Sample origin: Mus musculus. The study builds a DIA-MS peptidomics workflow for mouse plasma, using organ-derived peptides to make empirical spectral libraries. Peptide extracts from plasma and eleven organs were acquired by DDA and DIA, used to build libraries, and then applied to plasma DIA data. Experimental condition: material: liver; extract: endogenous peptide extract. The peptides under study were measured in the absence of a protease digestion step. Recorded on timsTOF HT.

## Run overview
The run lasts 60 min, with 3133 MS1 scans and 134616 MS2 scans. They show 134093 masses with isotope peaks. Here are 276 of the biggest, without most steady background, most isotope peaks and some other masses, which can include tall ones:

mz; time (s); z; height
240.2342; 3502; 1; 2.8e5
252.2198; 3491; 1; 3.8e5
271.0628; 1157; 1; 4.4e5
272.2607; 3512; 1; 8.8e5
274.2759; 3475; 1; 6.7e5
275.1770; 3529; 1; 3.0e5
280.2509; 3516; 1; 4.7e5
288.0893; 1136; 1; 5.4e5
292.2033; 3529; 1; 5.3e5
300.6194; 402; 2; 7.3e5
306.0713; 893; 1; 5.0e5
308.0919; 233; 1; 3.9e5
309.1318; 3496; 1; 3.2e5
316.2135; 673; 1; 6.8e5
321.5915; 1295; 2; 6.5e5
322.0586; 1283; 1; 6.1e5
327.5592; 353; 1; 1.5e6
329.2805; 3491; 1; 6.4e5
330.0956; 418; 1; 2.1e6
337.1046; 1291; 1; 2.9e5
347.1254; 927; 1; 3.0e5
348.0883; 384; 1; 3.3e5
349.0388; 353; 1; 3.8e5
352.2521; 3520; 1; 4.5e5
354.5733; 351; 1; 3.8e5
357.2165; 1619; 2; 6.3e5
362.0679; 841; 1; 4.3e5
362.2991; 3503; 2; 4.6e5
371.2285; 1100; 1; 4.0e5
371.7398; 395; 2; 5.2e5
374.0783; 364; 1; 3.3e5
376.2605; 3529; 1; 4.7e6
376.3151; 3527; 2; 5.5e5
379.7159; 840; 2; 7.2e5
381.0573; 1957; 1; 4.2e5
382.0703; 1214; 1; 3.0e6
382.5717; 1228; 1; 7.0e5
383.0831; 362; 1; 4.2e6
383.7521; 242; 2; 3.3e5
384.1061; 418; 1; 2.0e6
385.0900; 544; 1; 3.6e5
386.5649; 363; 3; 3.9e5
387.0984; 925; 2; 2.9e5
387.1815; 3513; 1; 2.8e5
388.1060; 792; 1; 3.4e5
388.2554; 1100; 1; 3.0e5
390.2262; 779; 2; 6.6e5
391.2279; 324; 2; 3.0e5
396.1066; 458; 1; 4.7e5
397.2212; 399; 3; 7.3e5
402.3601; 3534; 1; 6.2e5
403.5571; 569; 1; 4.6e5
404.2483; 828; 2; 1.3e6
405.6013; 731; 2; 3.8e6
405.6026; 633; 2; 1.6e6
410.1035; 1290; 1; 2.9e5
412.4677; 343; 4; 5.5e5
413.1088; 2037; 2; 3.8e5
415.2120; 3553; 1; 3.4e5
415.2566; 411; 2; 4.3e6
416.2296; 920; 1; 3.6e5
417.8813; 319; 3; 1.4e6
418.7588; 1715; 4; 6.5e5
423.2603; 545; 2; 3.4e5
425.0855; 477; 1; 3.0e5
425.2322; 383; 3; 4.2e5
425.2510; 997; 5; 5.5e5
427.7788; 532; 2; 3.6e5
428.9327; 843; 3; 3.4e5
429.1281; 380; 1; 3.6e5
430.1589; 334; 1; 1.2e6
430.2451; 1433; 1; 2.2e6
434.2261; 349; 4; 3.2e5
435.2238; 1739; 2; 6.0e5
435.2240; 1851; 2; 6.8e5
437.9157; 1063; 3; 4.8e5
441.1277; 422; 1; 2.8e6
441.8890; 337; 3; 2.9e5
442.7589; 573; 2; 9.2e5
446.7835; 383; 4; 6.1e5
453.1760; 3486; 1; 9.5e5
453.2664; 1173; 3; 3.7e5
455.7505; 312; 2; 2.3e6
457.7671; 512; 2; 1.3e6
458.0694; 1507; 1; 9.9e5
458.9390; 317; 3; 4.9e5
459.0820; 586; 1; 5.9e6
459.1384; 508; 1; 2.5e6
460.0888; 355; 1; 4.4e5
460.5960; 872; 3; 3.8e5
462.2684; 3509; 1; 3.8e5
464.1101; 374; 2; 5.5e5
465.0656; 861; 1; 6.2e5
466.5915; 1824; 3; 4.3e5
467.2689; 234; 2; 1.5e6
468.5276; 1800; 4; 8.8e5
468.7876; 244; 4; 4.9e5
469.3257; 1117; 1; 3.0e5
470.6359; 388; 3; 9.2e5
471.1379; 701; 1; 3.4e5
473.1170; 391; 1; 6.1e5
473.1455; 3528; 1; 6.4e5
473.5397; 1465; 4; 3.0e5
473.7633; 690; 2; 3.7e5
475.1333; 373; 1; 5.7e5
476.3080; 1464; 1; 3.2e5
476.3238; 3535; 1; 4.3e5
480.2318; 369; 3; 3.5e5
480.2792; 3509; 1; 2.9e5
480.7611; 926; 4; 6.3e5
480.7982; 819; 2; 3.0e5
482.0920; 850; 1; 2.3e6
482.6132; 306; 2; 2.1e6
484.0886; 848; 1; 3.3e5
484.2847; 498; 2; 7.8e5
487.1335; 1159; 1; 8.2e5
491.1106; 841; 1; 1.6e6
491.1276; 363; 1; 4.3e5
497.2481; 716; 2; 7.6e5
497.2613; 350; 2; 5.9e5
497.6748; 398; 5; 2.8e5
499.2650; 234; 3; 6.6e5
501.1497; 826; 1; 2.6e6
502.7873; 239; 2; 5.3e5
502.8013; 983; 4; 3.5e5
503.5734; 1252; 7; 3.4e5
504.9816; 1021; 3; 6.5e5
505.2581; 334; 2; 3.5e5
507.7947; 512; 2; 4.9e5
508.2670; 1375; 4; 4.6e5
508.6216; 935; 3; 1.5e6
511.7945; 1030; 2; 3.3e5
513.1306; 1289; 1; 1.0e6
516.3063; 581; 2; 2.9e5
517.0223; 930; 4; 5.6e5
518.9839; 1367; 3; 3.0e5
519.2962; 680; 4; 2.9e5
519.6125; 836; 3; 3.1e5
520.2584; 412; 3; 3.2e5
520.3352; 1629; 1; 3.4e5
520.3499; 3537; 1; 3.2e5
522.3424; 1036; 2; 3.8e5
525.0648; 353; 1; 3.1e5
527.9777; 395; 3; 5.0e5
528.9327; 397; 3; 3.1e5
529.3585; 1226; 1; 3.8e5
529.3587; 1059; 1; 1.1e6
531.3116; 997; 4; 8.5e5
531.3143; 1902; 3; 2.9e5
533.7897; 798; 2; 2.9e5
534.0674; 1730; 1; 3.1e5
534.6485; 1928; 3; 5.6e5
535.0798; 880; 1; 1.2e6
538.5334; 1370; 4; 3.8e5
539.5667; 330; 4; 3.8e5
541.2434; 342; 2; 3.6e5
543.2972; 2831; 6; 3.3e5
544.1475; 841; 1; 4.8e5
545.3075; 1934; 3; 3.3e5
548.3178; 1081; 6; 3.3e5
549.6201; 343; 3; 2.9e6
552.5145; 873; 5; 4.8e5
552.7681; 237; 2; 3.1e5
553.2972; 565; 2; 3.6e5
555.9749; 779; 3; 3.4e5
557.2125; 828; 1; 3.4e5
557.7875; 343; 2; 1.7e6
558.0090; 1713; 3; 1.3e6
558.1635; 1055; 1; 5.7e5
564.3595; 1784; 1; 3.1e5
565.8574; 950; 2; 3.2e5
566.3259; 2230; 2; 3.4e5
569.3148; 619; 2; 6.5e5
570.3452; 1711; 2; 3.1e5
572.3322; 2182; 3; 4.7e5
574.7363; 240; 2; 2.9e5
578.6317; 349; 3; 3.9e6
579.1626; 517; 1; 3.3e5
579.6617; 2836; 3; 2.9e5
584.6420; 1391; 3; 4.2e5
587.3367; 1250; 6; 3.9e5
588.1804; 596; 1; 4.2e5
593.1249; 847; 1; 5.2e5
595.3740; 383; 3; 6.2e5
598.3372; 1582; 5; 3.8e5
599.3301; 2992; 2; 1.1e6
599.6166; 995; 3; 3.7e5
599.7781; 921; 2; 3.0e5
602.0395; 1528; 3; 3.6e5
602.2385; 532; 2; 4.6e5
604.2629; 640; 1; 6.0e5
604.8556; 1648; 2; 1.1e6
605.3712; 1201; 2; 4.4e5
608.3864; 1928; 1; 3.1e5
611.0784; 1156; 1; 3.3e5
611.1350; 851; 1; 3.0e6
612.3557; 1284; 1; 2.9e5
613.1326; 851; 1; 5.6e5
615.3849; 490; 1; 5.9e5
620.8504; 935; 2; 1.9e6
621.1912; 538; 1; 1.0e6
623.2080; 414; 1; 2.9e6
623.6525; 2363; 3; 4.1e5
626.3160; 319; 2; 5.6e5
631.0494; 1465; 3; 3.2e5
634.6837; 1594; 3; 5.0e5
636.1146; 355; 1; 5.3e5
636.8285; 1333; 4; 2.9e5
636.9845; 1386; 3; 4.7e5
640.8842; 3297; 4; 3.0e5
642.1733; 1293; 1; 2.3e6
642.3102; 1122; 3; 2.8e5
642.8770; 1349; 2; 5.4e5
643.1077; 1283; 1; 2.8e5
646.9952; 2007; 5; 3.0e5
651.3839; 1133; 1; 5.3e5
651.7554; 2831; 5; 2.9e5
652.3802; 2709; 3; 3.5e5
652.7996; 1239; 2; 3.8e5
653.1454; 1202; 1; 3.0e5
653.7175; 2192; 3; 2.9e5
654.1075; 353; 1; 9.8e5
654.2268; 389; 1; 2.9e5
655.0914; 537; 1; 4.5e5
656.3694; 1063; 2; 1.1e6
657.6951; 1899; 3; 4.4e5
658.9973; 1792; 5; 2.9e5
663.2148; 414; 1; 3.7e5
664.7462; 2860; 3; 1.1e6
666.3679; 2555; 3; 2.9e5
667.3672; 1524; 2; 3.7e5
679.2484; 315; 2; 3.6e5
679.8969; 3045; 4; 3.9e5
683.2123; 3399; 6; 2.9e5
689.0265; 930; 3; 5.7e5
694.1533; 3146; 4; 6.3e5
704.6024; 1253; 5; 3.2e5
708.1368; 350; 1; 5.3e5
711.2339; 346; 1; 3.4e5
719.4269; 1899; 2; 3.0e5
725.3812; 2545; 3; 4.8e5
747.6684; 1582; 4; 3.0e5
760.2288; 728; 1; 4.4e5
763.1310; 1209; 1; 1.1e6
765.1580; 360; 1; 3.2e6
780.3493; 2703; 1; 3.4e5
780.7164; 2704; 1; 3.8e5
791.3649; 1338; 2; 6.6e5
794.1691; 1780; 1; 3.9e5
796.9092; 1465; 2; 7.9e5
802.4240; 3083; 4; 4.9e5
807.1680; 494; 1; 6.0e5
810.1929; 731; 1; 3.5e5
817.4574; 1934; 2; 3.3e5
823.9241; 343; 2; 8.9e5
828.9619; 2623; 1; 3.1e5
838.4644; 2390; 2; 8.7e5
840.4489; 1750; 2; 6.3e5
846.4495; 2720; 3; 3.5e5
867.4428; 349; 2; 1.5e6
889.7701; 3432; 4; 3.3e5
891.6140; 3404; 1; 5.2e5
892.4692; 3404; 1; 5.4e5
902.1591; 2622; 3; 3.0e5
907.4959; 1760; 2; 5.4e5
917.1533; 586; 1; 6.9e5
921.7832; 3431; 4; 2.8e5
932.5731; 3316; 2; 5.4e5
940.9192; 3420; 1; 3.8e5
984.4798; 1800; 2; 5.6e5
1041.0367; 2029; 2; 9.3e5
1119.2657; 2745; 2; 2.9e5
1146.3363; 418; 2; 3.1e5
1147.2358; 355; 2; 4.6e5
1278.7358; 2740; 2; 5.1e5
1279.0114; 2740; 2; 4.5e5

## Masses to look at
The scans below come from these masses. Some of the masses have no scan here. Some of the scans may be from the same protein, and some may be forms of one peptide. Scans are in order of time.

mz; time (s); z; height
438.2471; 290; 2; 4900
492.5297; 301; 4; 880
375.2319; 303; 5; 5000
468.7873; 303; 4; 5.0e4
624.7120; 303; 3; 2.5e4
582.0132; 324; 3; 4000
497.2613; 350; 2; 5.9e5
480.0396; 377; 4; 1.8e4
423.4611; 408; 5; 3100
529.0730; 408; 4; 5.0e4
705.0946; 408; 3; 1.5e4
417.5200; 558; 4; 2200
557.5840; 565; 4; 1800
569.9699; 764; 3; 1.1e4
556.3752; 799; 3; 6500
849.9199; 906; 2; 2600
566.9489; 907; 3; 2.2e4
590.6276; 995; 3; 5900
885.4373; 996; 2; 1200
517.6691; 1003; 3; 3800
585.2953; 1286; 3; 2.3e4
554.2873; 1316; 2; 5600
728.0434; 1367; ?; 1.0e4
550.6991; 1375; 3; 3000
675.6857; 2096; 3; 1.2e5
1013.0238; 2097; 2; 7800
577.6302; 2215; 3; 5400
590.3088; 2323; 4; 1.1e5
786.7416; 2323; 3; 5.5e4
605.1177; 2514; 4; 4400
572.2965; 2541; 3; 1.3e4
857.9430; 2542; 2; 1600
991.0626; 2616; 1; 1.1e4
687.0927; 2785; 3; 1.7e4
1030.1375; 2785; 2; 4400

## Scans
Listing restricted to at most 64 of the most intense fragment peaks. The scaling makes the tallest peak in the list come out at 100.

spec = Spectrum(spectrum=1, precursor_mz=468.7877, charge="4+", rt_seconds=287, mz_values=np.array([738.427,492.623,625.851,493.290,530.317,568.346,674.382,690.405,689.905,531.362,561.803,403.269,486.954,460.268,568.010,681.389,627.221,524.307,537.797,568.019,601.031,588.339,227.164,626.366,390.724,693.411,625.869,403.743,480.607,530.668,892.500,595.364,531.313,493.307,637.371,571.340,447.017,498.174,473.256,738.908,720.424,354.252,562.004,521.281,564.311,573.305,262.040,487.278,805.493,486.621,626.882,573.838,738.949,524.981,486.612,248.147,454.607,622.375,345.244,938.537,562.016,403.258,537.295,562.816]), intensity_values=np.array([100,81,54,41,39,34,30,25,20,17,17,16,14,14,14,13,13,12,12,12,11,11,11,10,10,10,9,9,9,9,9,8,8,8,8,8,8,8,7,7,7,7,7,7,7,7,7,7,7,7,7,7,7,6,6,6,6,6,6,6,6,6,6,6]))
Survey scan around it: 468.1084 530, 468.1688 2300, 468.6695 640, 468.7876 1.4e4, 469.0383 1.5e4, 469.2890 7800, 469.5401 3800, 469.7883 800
Interpreted peaks: 403.269 [y4], 531.362 [y5 +K], 805.493 [y7 +HH], 892.500 [y8 +S], 561.803 [y10++ +TE], 625.851 [y11++ +K], 689.905 [y12++ +K], 460.268 [y12+++], 738.427 [y13++ +P], 492.623 [y13+++], 530.317 [y14+++ +L], 568.010 [y15+++ +L], 601.031 [y16+++ +V], 681.389 [y12-NH3++], 354.252 [internal PKK], 690.405 [y12++ iso1]
Likeliest peptide: AVLLPKKTESHHKAKGK (99%)

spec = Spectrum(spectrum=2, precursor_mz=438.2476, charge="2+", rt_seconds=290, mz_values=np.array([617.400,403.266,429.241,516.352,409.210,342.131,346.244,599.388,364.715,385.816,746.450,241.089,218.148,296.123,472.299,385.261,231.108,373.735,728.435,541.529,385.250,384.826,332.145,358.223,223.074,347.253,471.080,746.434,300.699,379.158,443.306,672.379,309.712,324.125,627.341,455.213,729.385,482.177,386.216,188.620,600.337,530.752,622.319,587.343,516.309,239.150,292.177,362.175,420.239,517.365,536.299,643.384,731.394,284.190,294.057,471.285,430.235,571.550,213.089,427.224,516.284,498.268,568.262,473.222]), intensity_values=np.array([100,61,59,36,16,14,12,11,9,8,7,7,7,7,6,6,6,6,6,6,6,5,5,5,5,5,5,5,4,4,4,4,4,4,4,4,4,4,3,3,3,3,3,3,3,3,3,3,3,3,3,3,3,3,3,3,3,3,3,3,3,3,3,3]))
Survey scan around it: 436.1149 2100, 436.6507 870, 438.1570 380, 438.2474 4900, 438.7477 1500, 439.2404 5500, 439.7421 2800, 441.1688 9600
Interpreted peaks: 218.148 [y2 +AK], 346.244 [y3 +K], 403.266 [y4 +G], 516.352 [y5 +I], 617.400 [y6 +T], 746.434 [y7 +E], 473.222 [b4], 729.385 [b7 +GKA], 599.388 [y6-H2O], 728.435 [y7-H2O], 364.715 [y7-H2O++], 342.131 [b3-H2O], 455.213 [b4-H2O], 332.145 [a3], 429.241 [precursor-H2O++]
Likeliest peptide: EETIGKAK (99%)

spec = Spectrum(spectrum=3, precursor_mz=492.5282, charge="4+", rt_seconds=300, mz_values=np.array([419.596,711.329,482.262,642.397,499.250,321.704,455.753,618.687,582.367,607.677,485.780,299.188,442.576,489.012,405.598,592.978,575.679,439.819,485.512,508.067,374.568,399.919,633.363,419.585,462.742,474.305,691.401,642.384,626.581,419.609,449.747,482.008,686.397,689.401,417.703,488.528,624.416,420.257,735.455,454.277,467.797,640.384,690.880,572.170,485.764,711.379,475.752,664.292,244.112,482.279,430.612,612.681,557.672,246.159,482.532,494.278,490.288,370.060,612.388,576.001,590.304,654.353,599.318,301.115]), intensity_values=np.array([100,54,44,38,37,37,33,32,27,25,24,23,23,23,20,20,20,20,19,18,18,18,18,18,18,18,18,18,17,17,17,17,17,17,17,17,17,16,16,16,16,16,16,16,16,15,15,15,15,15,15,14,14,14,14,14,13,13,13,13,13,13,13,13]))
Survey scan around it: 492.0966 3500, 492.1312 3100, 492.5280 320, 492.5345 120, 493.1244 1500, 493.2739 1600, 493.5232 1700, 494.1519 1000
Interpreted peaks: 474.305 [y5], 642.397 [y7 +PA], 321.704 [y7++], 419.596 [y12+++], 686.397 [y13++ +D], 490.288 [y14+++ +P], 618.687 [y18+++], 499.250 [b5], 711.329 [b7 +PD], 599.318 [b11++], 442.576 [b12+++ +K], 607.677 [b17+++], 590.304 [b11-H2O++], 654.353 [b12-H2O++]
Likeliest peptide: [Acetyl]-AGEKAPDTKEKKPAAKKAG (90%)

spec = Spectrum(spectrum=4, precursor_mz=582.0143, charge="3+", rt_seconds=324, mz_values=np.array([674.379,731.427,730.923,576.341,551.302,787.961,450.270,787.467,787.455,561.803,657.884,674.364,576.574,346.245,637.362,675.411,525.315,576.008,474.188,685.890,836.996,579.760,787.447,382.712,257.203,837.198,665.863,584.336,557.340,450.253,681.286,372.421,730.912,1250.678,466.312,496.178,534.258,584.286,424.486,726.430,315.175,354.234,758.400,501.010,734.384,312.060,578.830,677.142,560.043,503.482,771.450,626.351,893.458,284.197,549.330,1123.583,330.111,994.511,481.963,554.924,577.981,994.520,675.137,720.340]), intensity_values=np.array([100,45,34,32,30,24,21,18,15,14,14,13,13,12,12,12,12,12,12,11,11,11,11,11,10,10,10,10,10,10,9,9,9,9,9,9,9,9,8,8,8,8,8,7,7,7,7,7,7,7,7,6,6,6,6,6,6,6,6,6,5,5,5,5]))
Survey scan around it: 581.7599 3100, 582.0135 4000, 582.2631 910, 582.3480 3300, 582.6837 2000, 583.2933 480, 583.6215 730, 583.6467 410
Interpreted peaks: 382.712 [y7++], 893.458 [y8 +E], 994.511 [y9 +T], 561.803 [y10++ +K], 674.379 [y12++ +PK], 730.923 [y13++ +L], 787.467 [y14++ +L], 836.996 [y15++ +V], 284.197 [b3 +AVL], 665.863 [y12-NH3++], 525.315 [b10-H2O++], 726.430 [b13-H2O++], 576.008 [precursor-H2O+++], 576.341 [precursor-NH3+++], 584.336 [internal PKKTE], 731.427 [y13++ iso1]
Likeliest peptide: AVLLPKKTESHHKAKG (99%)

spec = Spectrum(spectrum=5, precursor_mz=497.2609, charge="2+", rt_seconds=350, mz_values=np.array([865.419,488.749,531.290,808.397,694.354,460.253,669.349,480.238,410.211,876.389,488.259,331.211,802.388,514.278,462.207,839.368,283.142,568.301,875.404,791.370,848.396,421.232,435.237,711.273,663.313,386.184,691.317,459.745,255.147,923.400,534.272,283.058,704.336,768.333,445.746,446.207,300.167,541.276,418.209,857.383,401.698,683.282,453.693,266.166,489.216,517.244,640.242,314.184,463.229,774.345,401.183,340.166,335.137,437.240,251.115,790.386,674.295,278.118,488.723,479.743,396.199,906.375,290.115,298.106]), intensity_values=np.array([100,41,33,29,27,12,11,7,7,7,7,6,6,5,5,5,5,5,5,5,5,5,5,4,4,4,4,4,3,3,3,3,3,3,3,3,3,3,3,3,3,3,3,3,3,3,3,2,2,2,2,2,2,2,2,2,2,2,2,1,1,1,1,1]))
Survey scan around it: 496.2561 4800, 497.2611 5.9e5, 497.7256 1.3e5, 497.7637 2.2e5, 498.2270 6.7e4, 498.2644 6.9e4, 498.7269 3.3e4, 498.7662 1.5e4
Interpreted peaks: 331.211 [y3 +RVG], 460.253 [y4 +E], 531.290 [y5 +A], 694.354 [y6 +Y], 808.397 [y7 +N], 865.419 [y8 +G], 300.167 [b3 +KGN], 463.229 [b4 +Y], 534.272 [b5 +A], 663.313 [b6 +E], 410.211 [b7++ +R], 459.745 [b8++ +V], 314.184 [y3-NH3], 790.386 [y7-H2O], 791.370 [y7-NH3], 848.396 [y8-NH3], 283.142 [b3-NH3], 446.207 [b4-NH3], 517.244 [b5-NH3], 802.388 [b7-NH3], 401.698 [b7-NH3++], 435.237 [a4], 488.259 [precursor-H2O++], 488.749 [precursor-NH3++], 335.137 [internal GNY]
Likeliest peptide: KGNYAERVG (99%)

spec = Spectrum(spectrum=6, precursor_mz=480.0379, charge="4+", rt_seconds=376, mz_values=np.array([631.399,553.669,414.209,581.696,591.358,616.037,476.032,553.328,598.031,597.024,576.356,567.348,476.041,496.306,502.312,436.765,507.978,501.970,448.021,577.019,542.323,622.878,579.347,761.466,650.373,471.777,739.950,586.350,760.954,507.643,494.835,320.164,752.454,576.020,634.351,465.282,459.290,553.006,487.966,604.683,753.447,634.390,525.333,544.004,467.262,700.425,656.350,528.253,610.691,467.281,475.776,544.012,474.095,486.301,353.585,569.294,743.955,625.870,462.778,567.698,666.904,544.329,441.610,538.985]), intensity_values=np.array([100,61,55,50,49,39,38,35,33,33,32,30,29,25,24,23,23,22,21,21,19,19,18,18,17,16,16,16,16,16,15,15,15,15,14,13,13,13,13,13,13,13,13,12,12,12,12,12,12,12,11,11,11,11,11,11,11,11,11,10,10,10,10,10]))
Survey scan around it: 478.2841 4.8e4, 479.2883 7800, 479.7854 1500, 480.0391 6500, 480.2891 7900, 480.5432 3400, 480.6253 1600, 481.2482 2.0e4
Interpreted peaks: 553.328 [y4], 650.373 [y5 +P], 567.348 [y9++], 631.399 [y10++ +K], 752.454 [y12++ +NK], 501.970 [y12+++], 616.037 [y15+++ +ARD], 414.209 [b4], 528.253 [b5 +N], 656.350 [b6 +K], 634.390 [b11++], 760.954 [b13++ +PR], 507.643 [b13+++], 622.878 [y10-NH3++], 743.955 [y12-NH3++], 320.164 [b6-NH3++], 625.870 [b11-NH3++], 475.776 [precursor-NH3++++], 507.978 [b13+++ iso1]
Likeliest peptide: AARDNKKTRIIPRHLQ (99%)

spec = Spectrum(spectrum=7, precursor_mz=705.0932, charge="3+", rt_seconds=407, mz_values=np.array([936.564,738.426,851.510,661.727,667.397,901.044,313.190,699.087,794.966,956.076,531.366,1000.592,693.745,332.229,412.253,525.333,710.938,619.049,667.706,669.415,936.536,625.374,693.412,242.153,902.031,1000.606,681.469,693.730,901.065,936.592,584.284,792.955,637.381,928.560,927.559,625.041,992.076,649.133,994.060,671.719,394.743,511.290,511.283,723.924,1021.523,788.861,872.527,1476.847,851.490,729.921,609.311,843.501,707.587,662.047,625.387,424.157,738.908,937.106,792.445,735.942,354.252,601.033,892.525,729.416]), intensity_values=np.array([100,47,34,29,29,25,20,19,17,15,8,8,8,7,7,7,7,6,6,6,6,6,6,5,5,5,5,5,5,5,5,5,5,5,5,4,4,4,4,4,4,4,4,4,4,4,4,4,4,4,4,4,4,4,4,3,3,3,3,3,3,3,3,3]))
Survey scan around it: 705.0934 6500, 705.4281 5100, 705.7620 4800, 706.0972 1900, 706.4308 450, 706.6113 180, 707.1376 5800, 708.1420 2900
Relative to scan 1, the neutral mass is about 241.14 Da heavier. The peaks in common include that scan's y5, y13++ and y16+++.
Interpreted peaks: 332.229 [y3 +KGK], 531.366 [y5 +KA], 892.525 [y8 +SHH], 511.283 [y9++ +E], 738.426 [y13++], 794.966 [y14++ +L], 851.510 [y15++ +L], 901.044 [y16++ +V], 601.033 [y16+++], 936.564 [y17++ +A], 1000.592 [y18++ +Q], 667.397 [y18+++], 242.153 [b2 +IQ], 313.190 [b3 +A], 412.253 [b4 +V], 525.333 [b5 +L], 729.416 [y13-H2O++], 729.921 [y13-NH3++], 927.559 [y17-H2O++], 992.076 [y18-NH3++], 699.087 [precursor-H2O+++], 354.252 [internal PKK]
Likeliest peptide: IQAVLLPKKTESHHKAKGK (99%)

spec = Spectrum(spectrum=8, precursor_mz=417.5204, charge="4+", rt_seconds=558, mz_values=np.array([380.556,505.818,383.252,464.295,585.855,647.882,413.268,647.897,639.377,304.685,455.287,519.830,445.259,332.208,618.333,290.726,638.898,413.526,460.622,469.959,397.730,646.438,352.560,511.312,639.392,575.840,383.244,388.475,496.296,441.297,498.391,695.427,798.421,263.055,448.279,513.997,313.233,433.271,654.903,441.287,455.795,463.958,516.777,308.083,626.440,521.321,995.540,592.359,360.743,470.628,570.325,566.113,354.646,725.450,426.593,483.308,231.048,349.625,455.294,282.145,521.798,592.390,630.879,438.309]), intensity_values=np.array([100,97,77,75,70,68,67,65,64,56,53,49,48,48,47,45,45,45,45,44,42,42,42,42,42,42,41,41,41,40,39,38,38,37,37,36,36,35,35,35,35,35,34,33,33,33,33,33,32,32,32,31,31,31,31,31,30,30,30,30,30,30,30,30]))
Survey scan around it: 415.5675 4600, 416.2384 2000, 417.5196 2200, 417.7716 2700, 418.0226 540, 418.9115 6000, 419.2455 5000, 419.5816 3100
Interpreted peaks: 448.279 [y7++], 521.798 [y8++ +F], 585.855 [y9++ +K], 313.233 [b5++], 455.294 [b7++ +FH], 647.897 [b10++ +EQK], 469.959 [b11+++ +L], 638.898 [b10-H2O++], 639.377 [b10-NH3++], 695.427 [b11-H2O++], 413.268 [precursor-NH3++++], 455.795 [b7++ iso1]
Likeliest peptide: VRKLKFHEQKLLK (99%)

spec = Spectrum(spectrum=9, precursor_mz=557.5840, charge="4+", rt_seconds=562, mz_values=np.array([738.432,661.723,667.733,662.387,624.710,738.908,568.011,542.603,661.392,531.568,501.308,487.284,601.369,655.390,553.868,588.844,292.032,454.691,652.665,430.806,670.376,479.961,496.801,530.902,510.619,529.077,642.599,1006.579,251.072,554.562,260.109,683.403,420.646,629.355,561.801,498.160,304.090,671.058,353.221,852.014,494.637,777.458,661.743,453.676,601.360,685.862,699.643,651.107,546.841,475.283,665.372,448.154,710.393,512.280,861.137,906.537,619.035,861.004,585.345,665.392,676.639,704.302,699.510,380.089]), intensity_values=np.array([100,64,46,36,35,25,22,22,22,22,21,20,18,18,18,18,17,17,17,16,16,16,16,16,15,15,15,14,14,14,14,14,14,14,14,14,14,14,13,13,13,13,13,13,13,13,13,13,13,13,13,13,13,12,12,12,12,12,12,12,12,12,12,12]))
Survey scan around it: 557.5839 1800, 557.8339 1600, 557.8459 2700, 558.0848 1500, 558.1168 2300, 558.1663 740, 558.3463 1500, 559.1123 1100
Relative to scan 1, the neutral mass is about 355.19 Da heavier. Shared peaks include that scan's y10++, y13++ and y15+++.
Interpreted peaks: 561.801 [y10++], 738.432 [y13++ +PKK], 568.011 [y15+++ +LL], 624.710 [y17+++ +AV]
Likeliest peptide: NIQAVLLPKKTESHHKAKGK (60%); alternatively something unlisted (40%)

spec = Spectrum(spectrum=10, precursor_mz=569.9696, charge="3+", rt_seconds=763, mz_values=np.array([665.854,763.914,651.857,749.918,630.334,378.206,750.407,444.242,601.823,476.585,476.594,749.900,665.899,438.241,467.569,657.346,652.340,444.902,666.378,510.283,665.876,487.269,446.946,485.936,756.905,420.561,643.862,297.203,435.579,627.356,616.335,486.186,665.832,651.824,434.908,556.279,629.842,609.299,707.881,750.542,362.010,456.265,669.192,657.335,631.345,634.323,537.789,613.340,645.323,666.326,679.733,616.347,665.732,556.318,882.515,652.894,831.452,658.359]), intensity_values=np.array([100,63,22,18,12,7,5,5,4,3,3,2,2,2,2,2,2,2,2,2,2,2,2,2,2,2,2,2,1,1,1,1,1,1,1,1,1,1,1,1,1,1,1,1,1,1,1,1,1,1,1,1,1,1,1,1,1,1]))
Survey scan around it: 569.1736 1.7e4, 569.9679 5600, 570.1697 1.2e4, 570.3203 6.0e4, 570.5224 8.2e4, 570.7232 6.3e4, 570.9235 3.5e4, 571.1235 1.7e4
Interpreted peaks: 378.206 [y3 +PVY], 634.323 [y7], 456.265 [b4], 537.789 [b9++], 601.823 [b11++ +GA], 630.334 [b12++ +G], 665.854 [b13++ +A], 763.914 [b15++ +PV], 657.335 [b13-NH3++]
Likeliest peptide: RKGNYAERVGAGAPVY (90%)

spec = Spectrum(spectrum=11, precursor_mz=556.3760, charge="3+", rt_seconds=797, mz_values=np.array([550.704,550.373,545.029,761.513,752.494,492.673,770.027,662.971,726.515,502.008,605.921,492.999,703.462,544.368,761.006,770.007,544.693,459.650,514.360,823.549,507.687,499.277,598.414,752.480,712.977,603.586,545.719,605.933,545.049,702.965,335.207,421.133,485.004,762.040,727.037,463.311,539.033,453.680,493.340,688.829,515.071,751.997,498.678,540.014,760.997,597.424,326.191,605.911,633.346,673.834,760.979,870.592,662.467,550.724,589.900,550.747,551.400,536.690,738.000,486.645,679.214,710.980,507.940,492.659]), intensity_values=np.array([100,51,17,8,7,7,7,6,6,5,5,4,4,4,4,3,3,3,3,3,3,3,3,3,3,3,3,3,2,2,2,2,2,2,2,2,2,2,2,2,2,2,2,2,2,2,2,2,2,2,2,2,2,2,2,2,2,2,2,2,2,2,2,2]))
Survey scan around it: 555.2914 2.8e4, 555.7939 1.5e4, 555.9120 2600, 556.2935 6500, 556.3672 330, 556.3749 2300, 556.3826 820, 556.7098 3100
Interpreted peaks: 870.592 [y7], 605.921 [y10++ +LKV], 662.467 [y11++ +I], 726.515 [y12++ +K], 770.027 [y13++ +S], 761.006 [b13++], 761.513 [y13-NH3++], 702.965 [b12-NH3++], 751.997 [b13-H2O++], 752.494 [b13-NH3++], 550.373 [precursor-H2O+++], 550.704 [precursor-NH3+++], 703.462 [b12-NH3++ iso1]
Likeliest peptide: QSKILKVIRKNIVK (75%); alternatively QSKILKVIRKNLVK (10%)
Mass alone cannot separate the I and L versions.

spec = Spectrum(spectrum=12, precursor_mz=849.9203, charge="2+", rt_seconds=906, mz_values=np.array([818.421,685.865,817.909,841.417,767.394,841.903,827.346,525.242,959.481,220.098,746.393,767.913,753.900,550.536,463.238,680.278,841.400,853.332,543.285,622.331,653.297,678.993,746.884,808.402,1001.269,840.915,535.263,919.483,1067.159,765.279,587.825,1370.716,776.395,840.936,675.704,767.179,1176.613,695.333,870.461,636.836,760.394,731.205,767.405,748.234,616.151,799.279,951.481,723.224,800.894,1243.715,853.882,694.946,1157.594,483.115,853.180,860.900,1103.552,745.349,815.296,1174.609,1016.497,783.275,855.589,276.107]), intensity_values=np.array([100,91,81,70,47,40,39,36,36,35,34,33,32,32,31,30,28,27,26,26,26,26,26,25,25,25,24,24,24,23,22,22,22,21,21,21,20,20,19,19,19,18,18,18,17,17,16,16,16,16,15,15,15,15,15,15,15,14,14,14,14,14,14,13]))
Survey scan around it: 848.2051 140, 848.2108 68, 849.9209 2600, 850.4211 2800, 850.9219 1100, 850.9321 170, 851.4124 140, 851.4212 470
Interpreted peaks: 525.242 [y4], 653.297 [y6 +GA], 463.238 [b4], 1103.552 [b11], 1174.609 [b12 +A], 1370.716 [b14 +PV], 685.865 [b14++], 767.394 [b15++ +Y], 543.285 [b11-H2O++], 840.915 [precursor-H2O++], 841.400 [precursor-NH3++], 841.903 [precursor-NH3++ iso1]
Likeliest peptide: KGNYAERVGAGAPVYM[Oxidation] (90%)

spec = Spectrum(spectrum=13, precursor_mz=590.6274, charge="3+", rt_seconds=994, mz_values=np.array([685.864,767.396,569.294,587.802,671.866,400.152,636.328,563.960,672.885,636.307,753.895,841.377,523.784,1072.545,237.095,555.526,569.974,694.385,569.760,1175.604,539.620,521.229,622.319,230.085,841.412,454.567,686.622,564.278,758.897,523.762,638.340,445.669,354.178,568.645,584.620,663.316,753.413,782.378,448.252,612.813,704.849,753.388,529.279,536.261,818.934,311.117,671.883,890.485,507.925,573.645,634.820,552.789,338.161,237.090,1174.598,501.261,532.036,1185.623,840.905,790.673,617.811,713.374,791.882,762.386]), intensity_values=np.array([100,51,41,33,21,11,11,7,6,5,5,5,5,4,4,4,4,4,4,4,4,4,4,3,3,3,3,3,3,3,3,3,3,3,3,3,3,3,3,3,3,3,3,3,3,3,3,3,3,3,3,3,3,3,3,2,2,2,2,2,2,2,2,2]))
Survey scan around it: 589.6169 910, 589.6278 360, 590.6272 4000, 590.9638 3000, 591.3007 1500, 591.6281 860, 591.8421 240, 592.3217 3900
Compared with scan 12, this peptide measures about 71.03 Da heavier. Shared peaks include scan 12's b12, b14++ and b15++.
Interpreted peaks: 237.090 [y2 +M[Oxidation]A], 400.152 [y3 +Y], 663.316 [b6], 1174.598 [b12], 587.802 [b12++], 636.328 [b13++ +P], 685.864 [b14++ +V], 767.396 [b15++ +Y], 840.905 [b16++ +M[Oxidation]], 569.294 [precursor-CH4SO+++], 584.620 [precursor-H2O+++], 841.412 [b16++ iso1], 1175.604 [b12 iso1]
Likeliest peptide: KGNYAERVGAGAPVYM[Oxidation]A (90%)

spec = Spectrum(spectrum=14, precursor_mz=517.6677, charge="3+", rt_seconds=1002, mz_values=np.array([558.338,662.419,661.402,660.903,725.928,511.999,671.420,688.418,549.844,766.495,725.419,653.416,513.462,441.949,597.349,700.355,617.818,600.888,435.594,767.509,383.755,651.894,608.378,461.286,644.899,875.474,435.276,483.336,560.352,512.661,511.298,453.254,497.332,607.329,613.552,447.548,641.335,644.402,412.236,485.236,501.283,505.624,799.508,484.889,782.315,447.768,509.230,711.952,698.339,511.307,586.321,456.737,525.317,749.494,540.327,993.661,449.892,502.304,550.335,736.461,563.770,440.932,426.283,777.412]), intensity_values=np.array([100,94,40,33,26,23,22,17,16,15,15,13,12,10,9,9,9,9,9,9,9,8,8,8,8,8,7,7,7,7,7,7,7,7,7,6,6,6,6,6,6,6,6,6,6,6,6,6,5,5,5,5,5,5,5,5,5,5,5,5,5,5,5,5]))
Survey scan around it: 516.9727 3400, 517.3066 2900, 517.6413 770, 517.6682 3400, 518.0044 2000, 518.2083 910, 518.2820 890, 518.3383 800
Interpreted peaks: 461.286 [y4], 558.338 [y5 +P], 671.420 [y6 +L], 799.508 [y7 +K], 549.844 [y9++ +WL], 662.419 [y11++ +PK], 441.949 [y11+++], 711.952 [y12++ +V], 993.661 [b8], 497.332 [b8++], 540.327 [y5-H2O], 653.416 [y6-H2O], 511.999 [precursor-NH3+++], 412.236 [internal PKW], 511.307 [internal VPKW], 525.317 [internal PKWL], 766.495 [internal PKWLKL]
Likeliest peptide: KVPKWLKLPASKR (99%)

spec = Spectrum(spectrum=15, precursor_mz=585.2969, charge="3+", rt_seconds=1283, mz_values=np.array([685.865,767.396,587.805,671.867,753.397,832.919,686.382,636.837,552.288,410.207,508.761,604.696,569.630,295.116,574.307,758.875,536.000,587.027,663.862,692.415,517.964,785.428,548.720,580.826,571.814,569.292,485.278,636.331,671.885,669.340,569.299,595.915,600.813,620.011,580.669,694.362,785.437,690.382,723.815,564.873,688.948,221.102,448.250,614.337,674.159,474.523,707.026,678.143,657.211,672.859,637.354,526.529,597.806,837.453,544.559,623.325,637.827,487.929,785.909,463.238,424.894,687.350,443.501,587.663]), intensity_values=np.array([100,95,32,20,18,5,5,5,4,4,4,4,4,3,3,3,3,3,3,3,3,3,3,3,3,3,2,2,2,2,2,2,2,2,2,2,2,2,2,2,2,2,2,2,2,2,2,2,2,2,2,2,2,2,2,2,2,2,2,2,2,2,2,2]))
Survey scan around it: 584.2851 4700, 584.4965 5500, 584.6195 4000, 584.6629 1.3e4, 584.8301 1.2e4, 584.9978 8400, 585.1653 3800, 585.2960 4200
Compared with scan 13, the neutral mass is about 15.99 Da lighter. The peaks in common include that scan's b12++, b13++, b14++ and b15++. Shifted by that mass, divided by the ion's charge: that scan's b16++ to 832.919.
Interpreted peaks: 463.238 [b4], 410.207 [b7++ +AER], 552.288 [b11++], 587.805 [b12++ +A], 636.331 [b13++ +P], 685.865 [b14++ +V], 767.396 [b15++ +Y], 832.919 [b16++ +M], 758.875 [b15-NH3++]
Likeliest peptide: KGNYAERVGAGAPVYMA (99%)

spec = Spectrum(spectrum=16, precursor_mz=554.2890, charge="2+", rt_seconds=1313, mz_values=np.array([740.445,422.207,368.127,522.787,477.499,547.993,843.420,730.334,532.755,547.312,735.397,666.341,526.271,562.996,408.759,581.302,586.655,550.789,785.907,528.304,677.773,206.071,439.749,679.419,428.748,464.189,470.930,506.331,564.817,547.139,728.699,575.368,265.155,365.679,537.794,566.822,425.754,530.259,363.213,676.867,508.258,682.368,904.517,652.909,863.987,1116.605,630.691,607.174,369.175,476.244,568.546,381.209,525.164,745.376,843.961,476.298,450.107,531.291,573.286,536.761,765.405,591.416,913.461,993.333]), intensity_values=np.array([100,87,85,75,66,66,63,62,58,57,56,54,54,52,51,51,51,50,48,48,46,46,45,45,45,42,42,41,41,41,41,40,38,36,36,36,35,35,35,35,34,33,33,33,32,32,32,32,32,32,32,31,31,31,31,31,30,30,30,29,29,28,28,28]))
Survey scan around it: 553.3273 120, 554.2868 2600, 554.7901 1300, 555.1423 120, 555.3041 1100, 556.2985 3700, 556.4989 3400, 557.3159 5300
Interpreted peaks: 265.155 [y2 +VF], 506.331 [y4 +KL], 740.445 [y6 +PH], 368.127 [b3 +GM[Oxidation]Y], 730.334 [b6 +PHK], 843.420 [b7 +L], 422.207 [b7++]
Likeliest peptide: GM[Oxidation]YPHKLVF (85%); alternatively something unlisted (15%)

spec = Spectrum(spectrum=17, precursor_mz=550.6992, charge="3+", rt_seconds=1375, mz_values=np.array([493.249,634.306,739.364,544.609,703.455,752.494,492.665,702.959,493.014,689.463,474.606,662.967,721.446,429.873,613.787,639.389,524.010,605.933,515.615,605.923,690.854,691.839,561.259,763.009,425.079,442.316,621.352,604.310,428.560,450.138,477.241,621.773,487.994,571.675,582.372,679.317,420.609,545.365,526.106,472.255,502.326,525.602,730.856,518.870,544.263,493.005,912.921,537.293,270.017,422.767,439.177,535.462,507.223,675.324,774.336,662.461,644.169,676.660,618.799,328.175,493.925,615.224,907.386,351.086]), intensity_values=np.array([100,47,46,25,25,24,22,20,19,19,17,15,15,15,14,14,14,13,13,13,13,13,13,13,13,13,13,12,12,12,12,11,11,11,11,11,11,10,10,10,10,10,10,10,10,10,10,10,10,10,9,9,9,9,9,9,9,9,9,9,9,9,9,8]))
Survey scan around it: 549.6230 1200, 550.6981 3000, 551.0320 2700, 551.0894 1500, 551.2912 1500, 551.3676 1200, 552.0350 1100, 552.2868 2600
Interpreted peaks: 605.923 [y10++], 662.461 [y11++ +I], 702.959 [b12++], 752.494 [b13++ +V], 703.455 [b12++ iso1]
Likeliest peptide: [Gln->pyro-Glu]-QSKILKVIRKNIVK (75%); alternatively [Gln->pyro-Glu]-QSKILKVIRKNLVK (10%)
Mass alone cannot separate the I and L versions.

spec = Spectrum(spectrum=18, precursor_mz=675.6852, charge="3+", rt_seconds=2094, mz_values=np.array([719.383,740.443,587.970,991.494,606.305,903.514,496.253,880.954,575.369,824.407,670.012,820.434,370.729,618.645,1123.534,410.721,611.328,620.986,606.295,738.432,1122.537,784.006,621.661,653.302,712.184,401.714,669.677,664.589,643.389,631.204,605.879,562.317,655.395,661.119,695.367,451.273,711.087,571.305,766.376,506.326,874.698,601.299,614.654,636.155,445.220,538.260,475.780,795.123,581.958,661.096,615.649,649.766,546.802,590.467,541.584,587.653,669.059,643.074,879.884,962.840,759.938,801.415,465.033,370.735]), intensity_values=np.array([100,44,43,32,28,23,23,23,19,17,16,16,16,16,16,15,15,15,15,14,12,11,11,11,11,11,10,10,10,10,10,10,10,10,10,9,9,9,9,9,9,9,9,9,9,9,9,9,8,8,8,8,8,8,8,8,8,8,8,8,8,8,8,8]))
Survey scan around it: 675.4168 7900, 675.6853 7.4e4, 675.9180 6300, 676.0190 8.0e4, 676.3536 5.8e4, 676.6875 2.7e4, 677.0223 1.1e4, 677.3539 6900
Against scan 16, this peptide measures about 917.47 Da heavier. The peaks in common include scan 16's y4 and y6. Shifted by that mass, divided by the ion's charge: that scan's b7++ to 880.954 (b15++ here).
Interpreted peaks: 506.326 [y4], 643.389 [y5 +H], 740.443 [y6 +P], 370.729 [y6++], 903.514 [y7 +Y], 606.295 [b5], 719.383 [b6 +L], 820.434 [b7 +T], 410.721 [b7++], 991.494 [b9 +NG], 496.253 [b9++], 1122.537 [b10 +M], 824.407 [b14++], 880.954 [b15++ +L], 401.714 [b7-H2O++], 669.677 [precursor-H2O+++], 670.012 [precursor-NH3+++], 575.369 [internal PHKLV], 1123.534 [b10 iso1]
Likeliest peptide: RSQFSLTNGMYPHKLVF (99%)

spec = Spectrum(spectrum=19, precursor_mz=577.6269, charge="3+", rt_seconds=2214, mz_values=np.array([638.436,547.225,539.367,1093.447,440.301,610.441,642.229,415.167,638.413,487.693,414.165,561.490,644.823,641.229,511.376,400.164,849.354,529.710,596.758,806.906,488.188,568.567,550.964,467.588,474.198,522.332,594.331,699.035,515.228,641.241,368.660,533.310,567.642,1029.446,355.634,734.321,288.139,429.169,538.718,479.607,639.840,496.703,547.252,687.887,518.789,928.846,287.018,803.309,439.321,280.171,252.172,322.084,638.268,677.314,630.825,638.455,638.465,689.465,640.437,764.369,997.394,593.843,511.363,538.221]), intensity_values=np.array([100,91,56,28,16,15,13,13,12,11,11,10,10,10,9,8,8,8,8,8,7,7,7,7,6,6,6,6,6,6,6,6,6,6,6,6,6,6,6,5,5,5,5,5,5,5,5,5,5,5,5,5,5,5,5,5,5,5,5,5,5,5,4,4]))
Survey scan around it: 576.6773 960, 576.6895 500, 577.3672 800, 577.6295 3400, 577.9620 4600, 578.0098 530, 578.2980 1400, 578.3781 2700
Interpreted peaks: 677.314 [y5], 734.321 [y6 +G], 849.354 [y7 +D], 1093.447 [y9 +PM[Oxidation]], 547.225 [y9++], 596.758 [y10++ +V], 440.301 [b4], 539.367 [b5 +V], 638.436 [b6 +V], 639.840 [b12++], 1029.446 [y9-CH4SO], 515.228 [y9-CH4SO++], 538.221 [y9-H2O++], 522.332 [b5-NH3], 518.789 [b10-H2O++], 630.825 [b12-H2O++], 511.376 [a5], 610.441 [a6], 538.718 [y9-H2O++ iso1]
Likeliest peptide: GRLLVVPM[Oxidation]DGSHWFT (99%)

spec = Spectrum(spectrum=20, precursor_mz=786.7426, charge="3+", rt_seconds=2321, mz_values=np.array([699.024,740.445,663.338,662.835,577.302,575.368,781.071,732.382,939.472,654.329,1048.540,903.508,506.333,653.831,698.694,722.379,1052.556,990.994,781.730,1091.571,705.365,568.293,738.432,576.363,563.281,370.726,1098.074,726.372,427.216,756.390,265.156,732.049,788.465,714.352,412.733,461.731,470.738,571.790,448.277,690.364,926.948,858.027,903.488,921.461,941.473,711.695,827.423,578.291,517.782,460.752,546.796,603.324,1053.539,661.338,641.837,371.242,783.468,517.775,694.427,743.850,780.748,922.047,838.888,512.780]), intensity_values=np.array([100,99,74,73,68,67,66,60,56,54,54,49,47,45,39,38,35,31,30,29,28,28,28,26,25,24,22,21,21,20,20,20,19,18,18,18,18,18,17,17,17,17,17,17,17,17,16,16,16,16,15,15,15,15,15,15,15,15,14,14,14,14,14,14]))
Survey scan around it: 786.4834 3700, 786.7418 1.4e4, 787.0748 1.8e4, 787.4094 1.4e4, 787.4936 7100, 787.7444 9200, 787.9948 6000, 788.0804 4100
Relative to scan 18, this peptide measures about 333.17 Da heavier. The peaks in common include that scan's y4, y6, y6++ and y7. Moved by the same mass, divided by the ion's charge: scan 18's b5 to 939.472 (b8 here), b6 to 1052.556 (b9 here), b9++ to 662.835 (b12++ here), b14++ to 990.994 (b17++ here).
Interpreted peaks: 265.156 [y2 +VF], 506.333 [y4 +KL], 740.445 [y6 +PH], 370.726 [y6++], 903.508 [y7 +Y], 517.775 [y8++ +M], 1091.571 [y9 +G], 653.831 [y11++ +TN], 827.423 [y14++ +FSL], 577.302 [b5], 705.365 [b6 +Q], 939.472 [b8 +FS], 1052.556 [b9 +L], 662.835 [b12++ +TNG], 926.948 [b16++], 990.994 [b17++ +K], 921.461 [b8-H2O], 461.731 [b8-NH3++], 568.293 [b10-H2O++], 654.329 [b12-NH3++], 780.748 [precursor-H2O+++], 781.071 [precursor-NH3+++], 575.368 [internal PHKLV], 663.338 [b12++ iso1]
Likeliest peptide: GYLRSQFSLTNGMYPHKLVF (99%)

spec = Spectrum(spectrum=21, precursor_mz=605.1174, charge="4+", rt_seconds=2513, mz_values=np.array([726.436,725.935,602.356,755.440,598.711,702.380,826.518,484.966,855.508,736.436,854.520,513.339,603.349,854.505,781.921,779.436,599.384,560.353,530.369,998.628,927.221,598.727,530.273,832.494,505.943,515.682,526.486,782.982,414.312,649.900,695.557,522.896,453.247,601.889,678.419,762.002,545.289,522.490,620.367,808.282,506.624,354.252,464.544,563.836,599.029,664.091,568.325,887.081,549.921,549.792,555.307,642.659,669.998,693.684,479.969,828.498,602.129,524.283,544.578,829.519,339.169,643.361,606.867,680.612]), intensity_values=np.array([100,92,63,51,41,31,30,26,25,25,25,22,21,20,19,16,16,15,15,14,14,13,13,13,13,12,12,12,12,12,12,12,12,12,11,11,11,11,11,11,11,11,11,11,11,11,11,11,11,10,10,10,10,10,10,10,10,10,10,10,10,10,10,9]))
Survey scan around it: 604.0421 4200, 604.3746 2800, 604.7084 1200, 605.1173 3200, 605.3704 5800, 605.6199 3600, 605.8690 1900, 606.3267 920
Interpreted peaks: 602.356 [y5], 998.628 [y9], 563.836 [y10++ +Q], 725.935 [y13++ +PNI], 513.339 [b5], 755.440 [b8 +QGG], 854.505 [b9 +V], 826.518 [a9], 354.252 [internal PKK], 453.247 [internal PNIQ], 524.283 [internal PNIQA], 726.436 [y13++ iso1]
Likeliest peptide: KVTIAQGGVLPNIQAVLLPKKTE (90%)

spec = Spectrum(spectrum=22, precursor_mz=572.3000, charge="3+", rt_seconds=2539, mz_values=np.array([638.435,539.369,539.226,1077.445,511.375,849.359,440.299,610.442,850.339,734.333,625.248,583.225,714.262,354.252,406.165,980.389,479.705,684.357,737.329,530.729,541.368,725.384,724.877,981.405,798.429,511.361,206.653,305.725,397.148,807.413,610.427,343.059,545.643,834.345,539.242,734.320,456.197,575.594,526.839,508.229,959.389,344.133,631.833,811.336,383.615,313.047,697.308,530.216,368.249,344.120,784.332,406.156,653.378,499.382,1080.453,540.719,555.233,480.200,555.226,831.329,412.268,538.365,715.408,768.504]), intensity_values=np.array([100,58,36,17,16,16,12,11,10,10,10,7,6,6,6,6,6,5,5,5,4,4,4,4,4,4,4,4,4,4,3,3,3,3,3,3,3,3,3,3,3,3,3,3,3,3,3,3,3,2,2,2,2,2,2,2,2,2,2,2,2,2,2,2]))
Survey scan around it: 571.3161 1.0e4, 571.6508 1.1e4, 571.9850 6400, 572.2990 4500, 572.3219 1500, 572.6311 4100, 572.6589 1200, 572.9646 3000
Against scan 19, the neutral mass is about 15.98 Da lighter. Recurring here: scan 19's b4, b5, b6, y6 and y7. Moved by the same mass, divided by the ion's charge: scan 19's y9 to 1077.445, y9++ to 539.226.
Interpreted peaks: 734.320 [y6], 849.359 [y7 +D], 980.389 [y8 +M], 1077.445 [y9 +P], 539.226 [y9++], 440.299 [b4], 539.369 [b5 +V], 638.435 [b6 +V], 368.249 [b7++ +P], 631.833 [b12++], 724.877 [b13++ +W], 831.329 [y7-H2O], 530.216 [y9-H2O++], 511.375 [a5], 610.442 [a6], 397.148 [internal DGSH], 725.384 [b13++ iso1]
Likeliest peptide: GRLLVVPMDGSHWFT (99%)

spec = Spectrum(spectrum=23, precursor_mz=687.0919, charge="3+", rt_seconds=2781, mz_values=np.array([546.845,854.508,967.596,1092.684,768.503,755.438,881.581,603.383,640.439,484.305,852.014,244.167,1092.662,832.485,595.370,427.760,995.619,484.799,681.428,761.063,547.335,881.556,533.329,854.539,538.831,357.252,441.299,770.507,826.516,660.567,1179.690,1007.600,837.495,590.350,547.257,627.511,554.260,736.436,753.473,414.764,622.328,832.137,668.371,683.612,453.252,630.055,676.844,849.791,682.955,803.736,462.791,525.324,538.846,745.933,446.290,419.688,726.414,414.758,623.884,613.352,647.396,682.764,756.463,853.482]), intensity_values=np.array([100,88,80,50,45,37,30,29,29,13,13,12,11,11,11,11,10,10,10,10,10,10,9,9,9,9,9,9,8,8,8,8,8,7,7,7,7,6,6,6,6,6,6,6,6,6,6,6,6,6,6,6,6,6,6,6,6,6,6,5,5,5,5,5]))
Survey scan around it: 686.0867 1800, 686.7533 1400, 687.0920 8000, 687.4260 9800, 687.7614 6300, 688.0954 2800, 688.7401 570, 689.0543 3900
Compared with scan 21, the neutral mass is about 358.19 Da lighter. Recurring here: scan 21's b8 and b9. Shifted by that mass, divided by the ion's charge: scan 21's y5 to 244.167 (y2 here), y9 to 640.439 (y6 here), y13++ to 546.845 (y10++ here).
Interpreted peaks: 244.167 [y2 +PK], 357.252 [y3 +L], 640.439 [y6 +AVL], 768.503 [y7 +Q], 881.581 [y8 +I], 441.299 [y8++], 995.619 [y9 +N], 1092.684 [y10 +P], 546.845 [y10++], 603.383 [y11++ +L], 681.428 [y13++ +GV], 755.438 [b8], 854.508 [b9 +V], 427.760 [b9++], 967.596 [b10 +L], 484.305 [b10++], 745.933 [b15++], 852.014 [b17++ +VL], 837.495 [b9-NH3], 826.516 [a9]
Likeliest peptide: KVTIAQGGVLPNIQAVLLPK (99%)

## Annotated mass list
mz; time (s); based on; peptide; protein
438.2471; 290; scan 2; EETIGKAK; Aldh7a1
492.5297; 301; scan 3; [Acetyl]-AGEKAPDTKEKKPAAKKAG; Rpl6
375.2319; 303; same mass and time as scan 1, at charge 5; AVLLPKKTESHHKAKGK; Hist2h2aa1 (or a close relative)
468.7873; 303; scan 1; AVLLPKKTESHHKAKGK; Hist2h2aa1 (or a close relative)
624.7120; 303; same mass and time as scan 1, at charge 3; AVLLPKKTESHHKAKGK; Hist2h2aa1 (or a close relative)
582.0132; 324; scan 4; AVLLPKKTESHHKAKG; Hist2h2aa1 (or a close relative)
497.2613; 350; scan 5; KGNYAERVG; Hist2h2aa1 (or a close relative)
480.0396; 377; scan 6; AARDNKKTRIIPRHLQ; Hist2h2aa1 (or a close relative)
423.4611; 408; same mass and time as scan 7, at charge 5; IQAVLLPKKTESHHKAKGK; Hist2h2aa1 (or a close relative)
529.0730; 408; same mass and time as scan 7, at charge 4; IQAVLLPKKTESHHKAKGK; Hist2h2aa1 (or a close relative)
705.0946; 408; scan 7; IQAVLLPKKTESHHKAKGK; Hist2h2aa1 (or a close relative)
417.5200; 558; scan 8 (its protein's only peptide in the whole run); VRKLKFHEQKLLK; Imp3 (rests on one peptide)
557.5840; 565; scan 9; NIQAVLLPKKTESHHKAKGK (uncertain); Hist2h2aa1 (or a close relative), if the peptide is right
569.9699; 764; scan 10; RKGNYAERVGAGAPVY; Hist2h2aa1 (or a close relative)
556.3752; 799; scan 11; QSKILKVIRKNIVK (I or L uncertain); Hsp90ab1 (or a close relative)
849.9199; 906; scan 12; KGNYAERVGAGAPVYM[Oxidation]; Hist2h2aa1 (or a close relative)
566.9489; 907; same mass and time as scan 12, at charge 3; KGNYAERVGAGAPVYM[Oxidation]; Hist2h2aa1 (or a close relative)
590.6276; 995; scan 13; KGNYAERVGAGAPVYM[Oxidation]A; Hist2h2aa1 (or a close relative)
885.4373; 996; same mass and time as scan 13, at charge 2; KGNYAERVGAGAPVYM[Oxidation]A; Hist2h2aa1 (or a close relative)
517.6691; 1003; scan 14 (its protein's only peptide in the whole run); KVPKWLKLPASKR; Aspscr1 (rests on one peptide)
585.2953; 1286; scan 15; KGNYAERVGAGAPVYMA; Hist2h2aa1 (or a close relative)
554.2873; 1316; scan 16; GM[Oxidation]YPHKLVF; Rpl6
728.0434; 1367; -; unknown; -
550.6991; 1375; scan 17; [Gln->pyro-Glu]-QSKILKVIRKNIVK (I or L uncertain); Hsp90ab1 (or a close relative)
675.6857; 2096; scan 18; RSQFSLTNGMYPHKLVF; Rpl6
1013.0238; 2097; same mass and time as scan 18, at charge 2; RSQFSLTNGMYPHKLVF; Rpl6
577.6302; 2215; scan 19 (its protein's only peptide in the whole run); GRLLVVPM[Oxidation]DGSHWFT; Ugt1a7 (or a close relative) (rests on one peptide)
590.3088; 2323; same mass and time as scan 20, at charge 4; GYLRSQFSLTNGMYPHKLVF; Rpl6
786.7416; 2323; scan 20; GYLRSQFSLTNGMYPHKLVF; Rpl6
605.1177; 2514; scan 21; KVTIAQGGVLPNIQAVLLPKKTE; Hist2h2aa1 (or a close relative)
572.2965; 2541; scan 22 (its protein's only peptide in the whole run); GRLLVVPMDGSHWFT; Ugt1a7 (or a close relative) (rests on one peptide)
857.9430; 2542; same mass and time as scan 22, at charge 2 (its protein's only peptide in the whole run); GRLLVVPMDGSHWFT; Ugt1a7 (or a close relative) (rests on one peptide)
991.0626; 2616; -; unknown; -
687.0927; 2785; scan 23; KVTIAQGGVLPNIQAVLLPK; Hist2h2aa1 (or a close relative)
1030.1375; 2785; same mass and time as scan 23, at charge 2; KVTIAQGGVLPNIQAVLLPK; Hist2h2aa1 (or a close relative)

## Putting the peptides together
- Scans 1, 4, 5, 6, 7, 10, 12, 13, 15, 21 and 23: 10 peptides of Histone H2A type 2-A (Hist2h2aa1, Q6GSS7). These scans cover residues 36-53, 70-85 and 100-130 of its 130 residues. Each could also come from a close relative. Scan 9 may belong here too.
- Scans 3, 16, 18 and 20: 4 peptides of Large ribosomal subunit protein eL6 (Rpl6, P47911). These scans cover residues 2-20 and 277-296 of its 296 residues.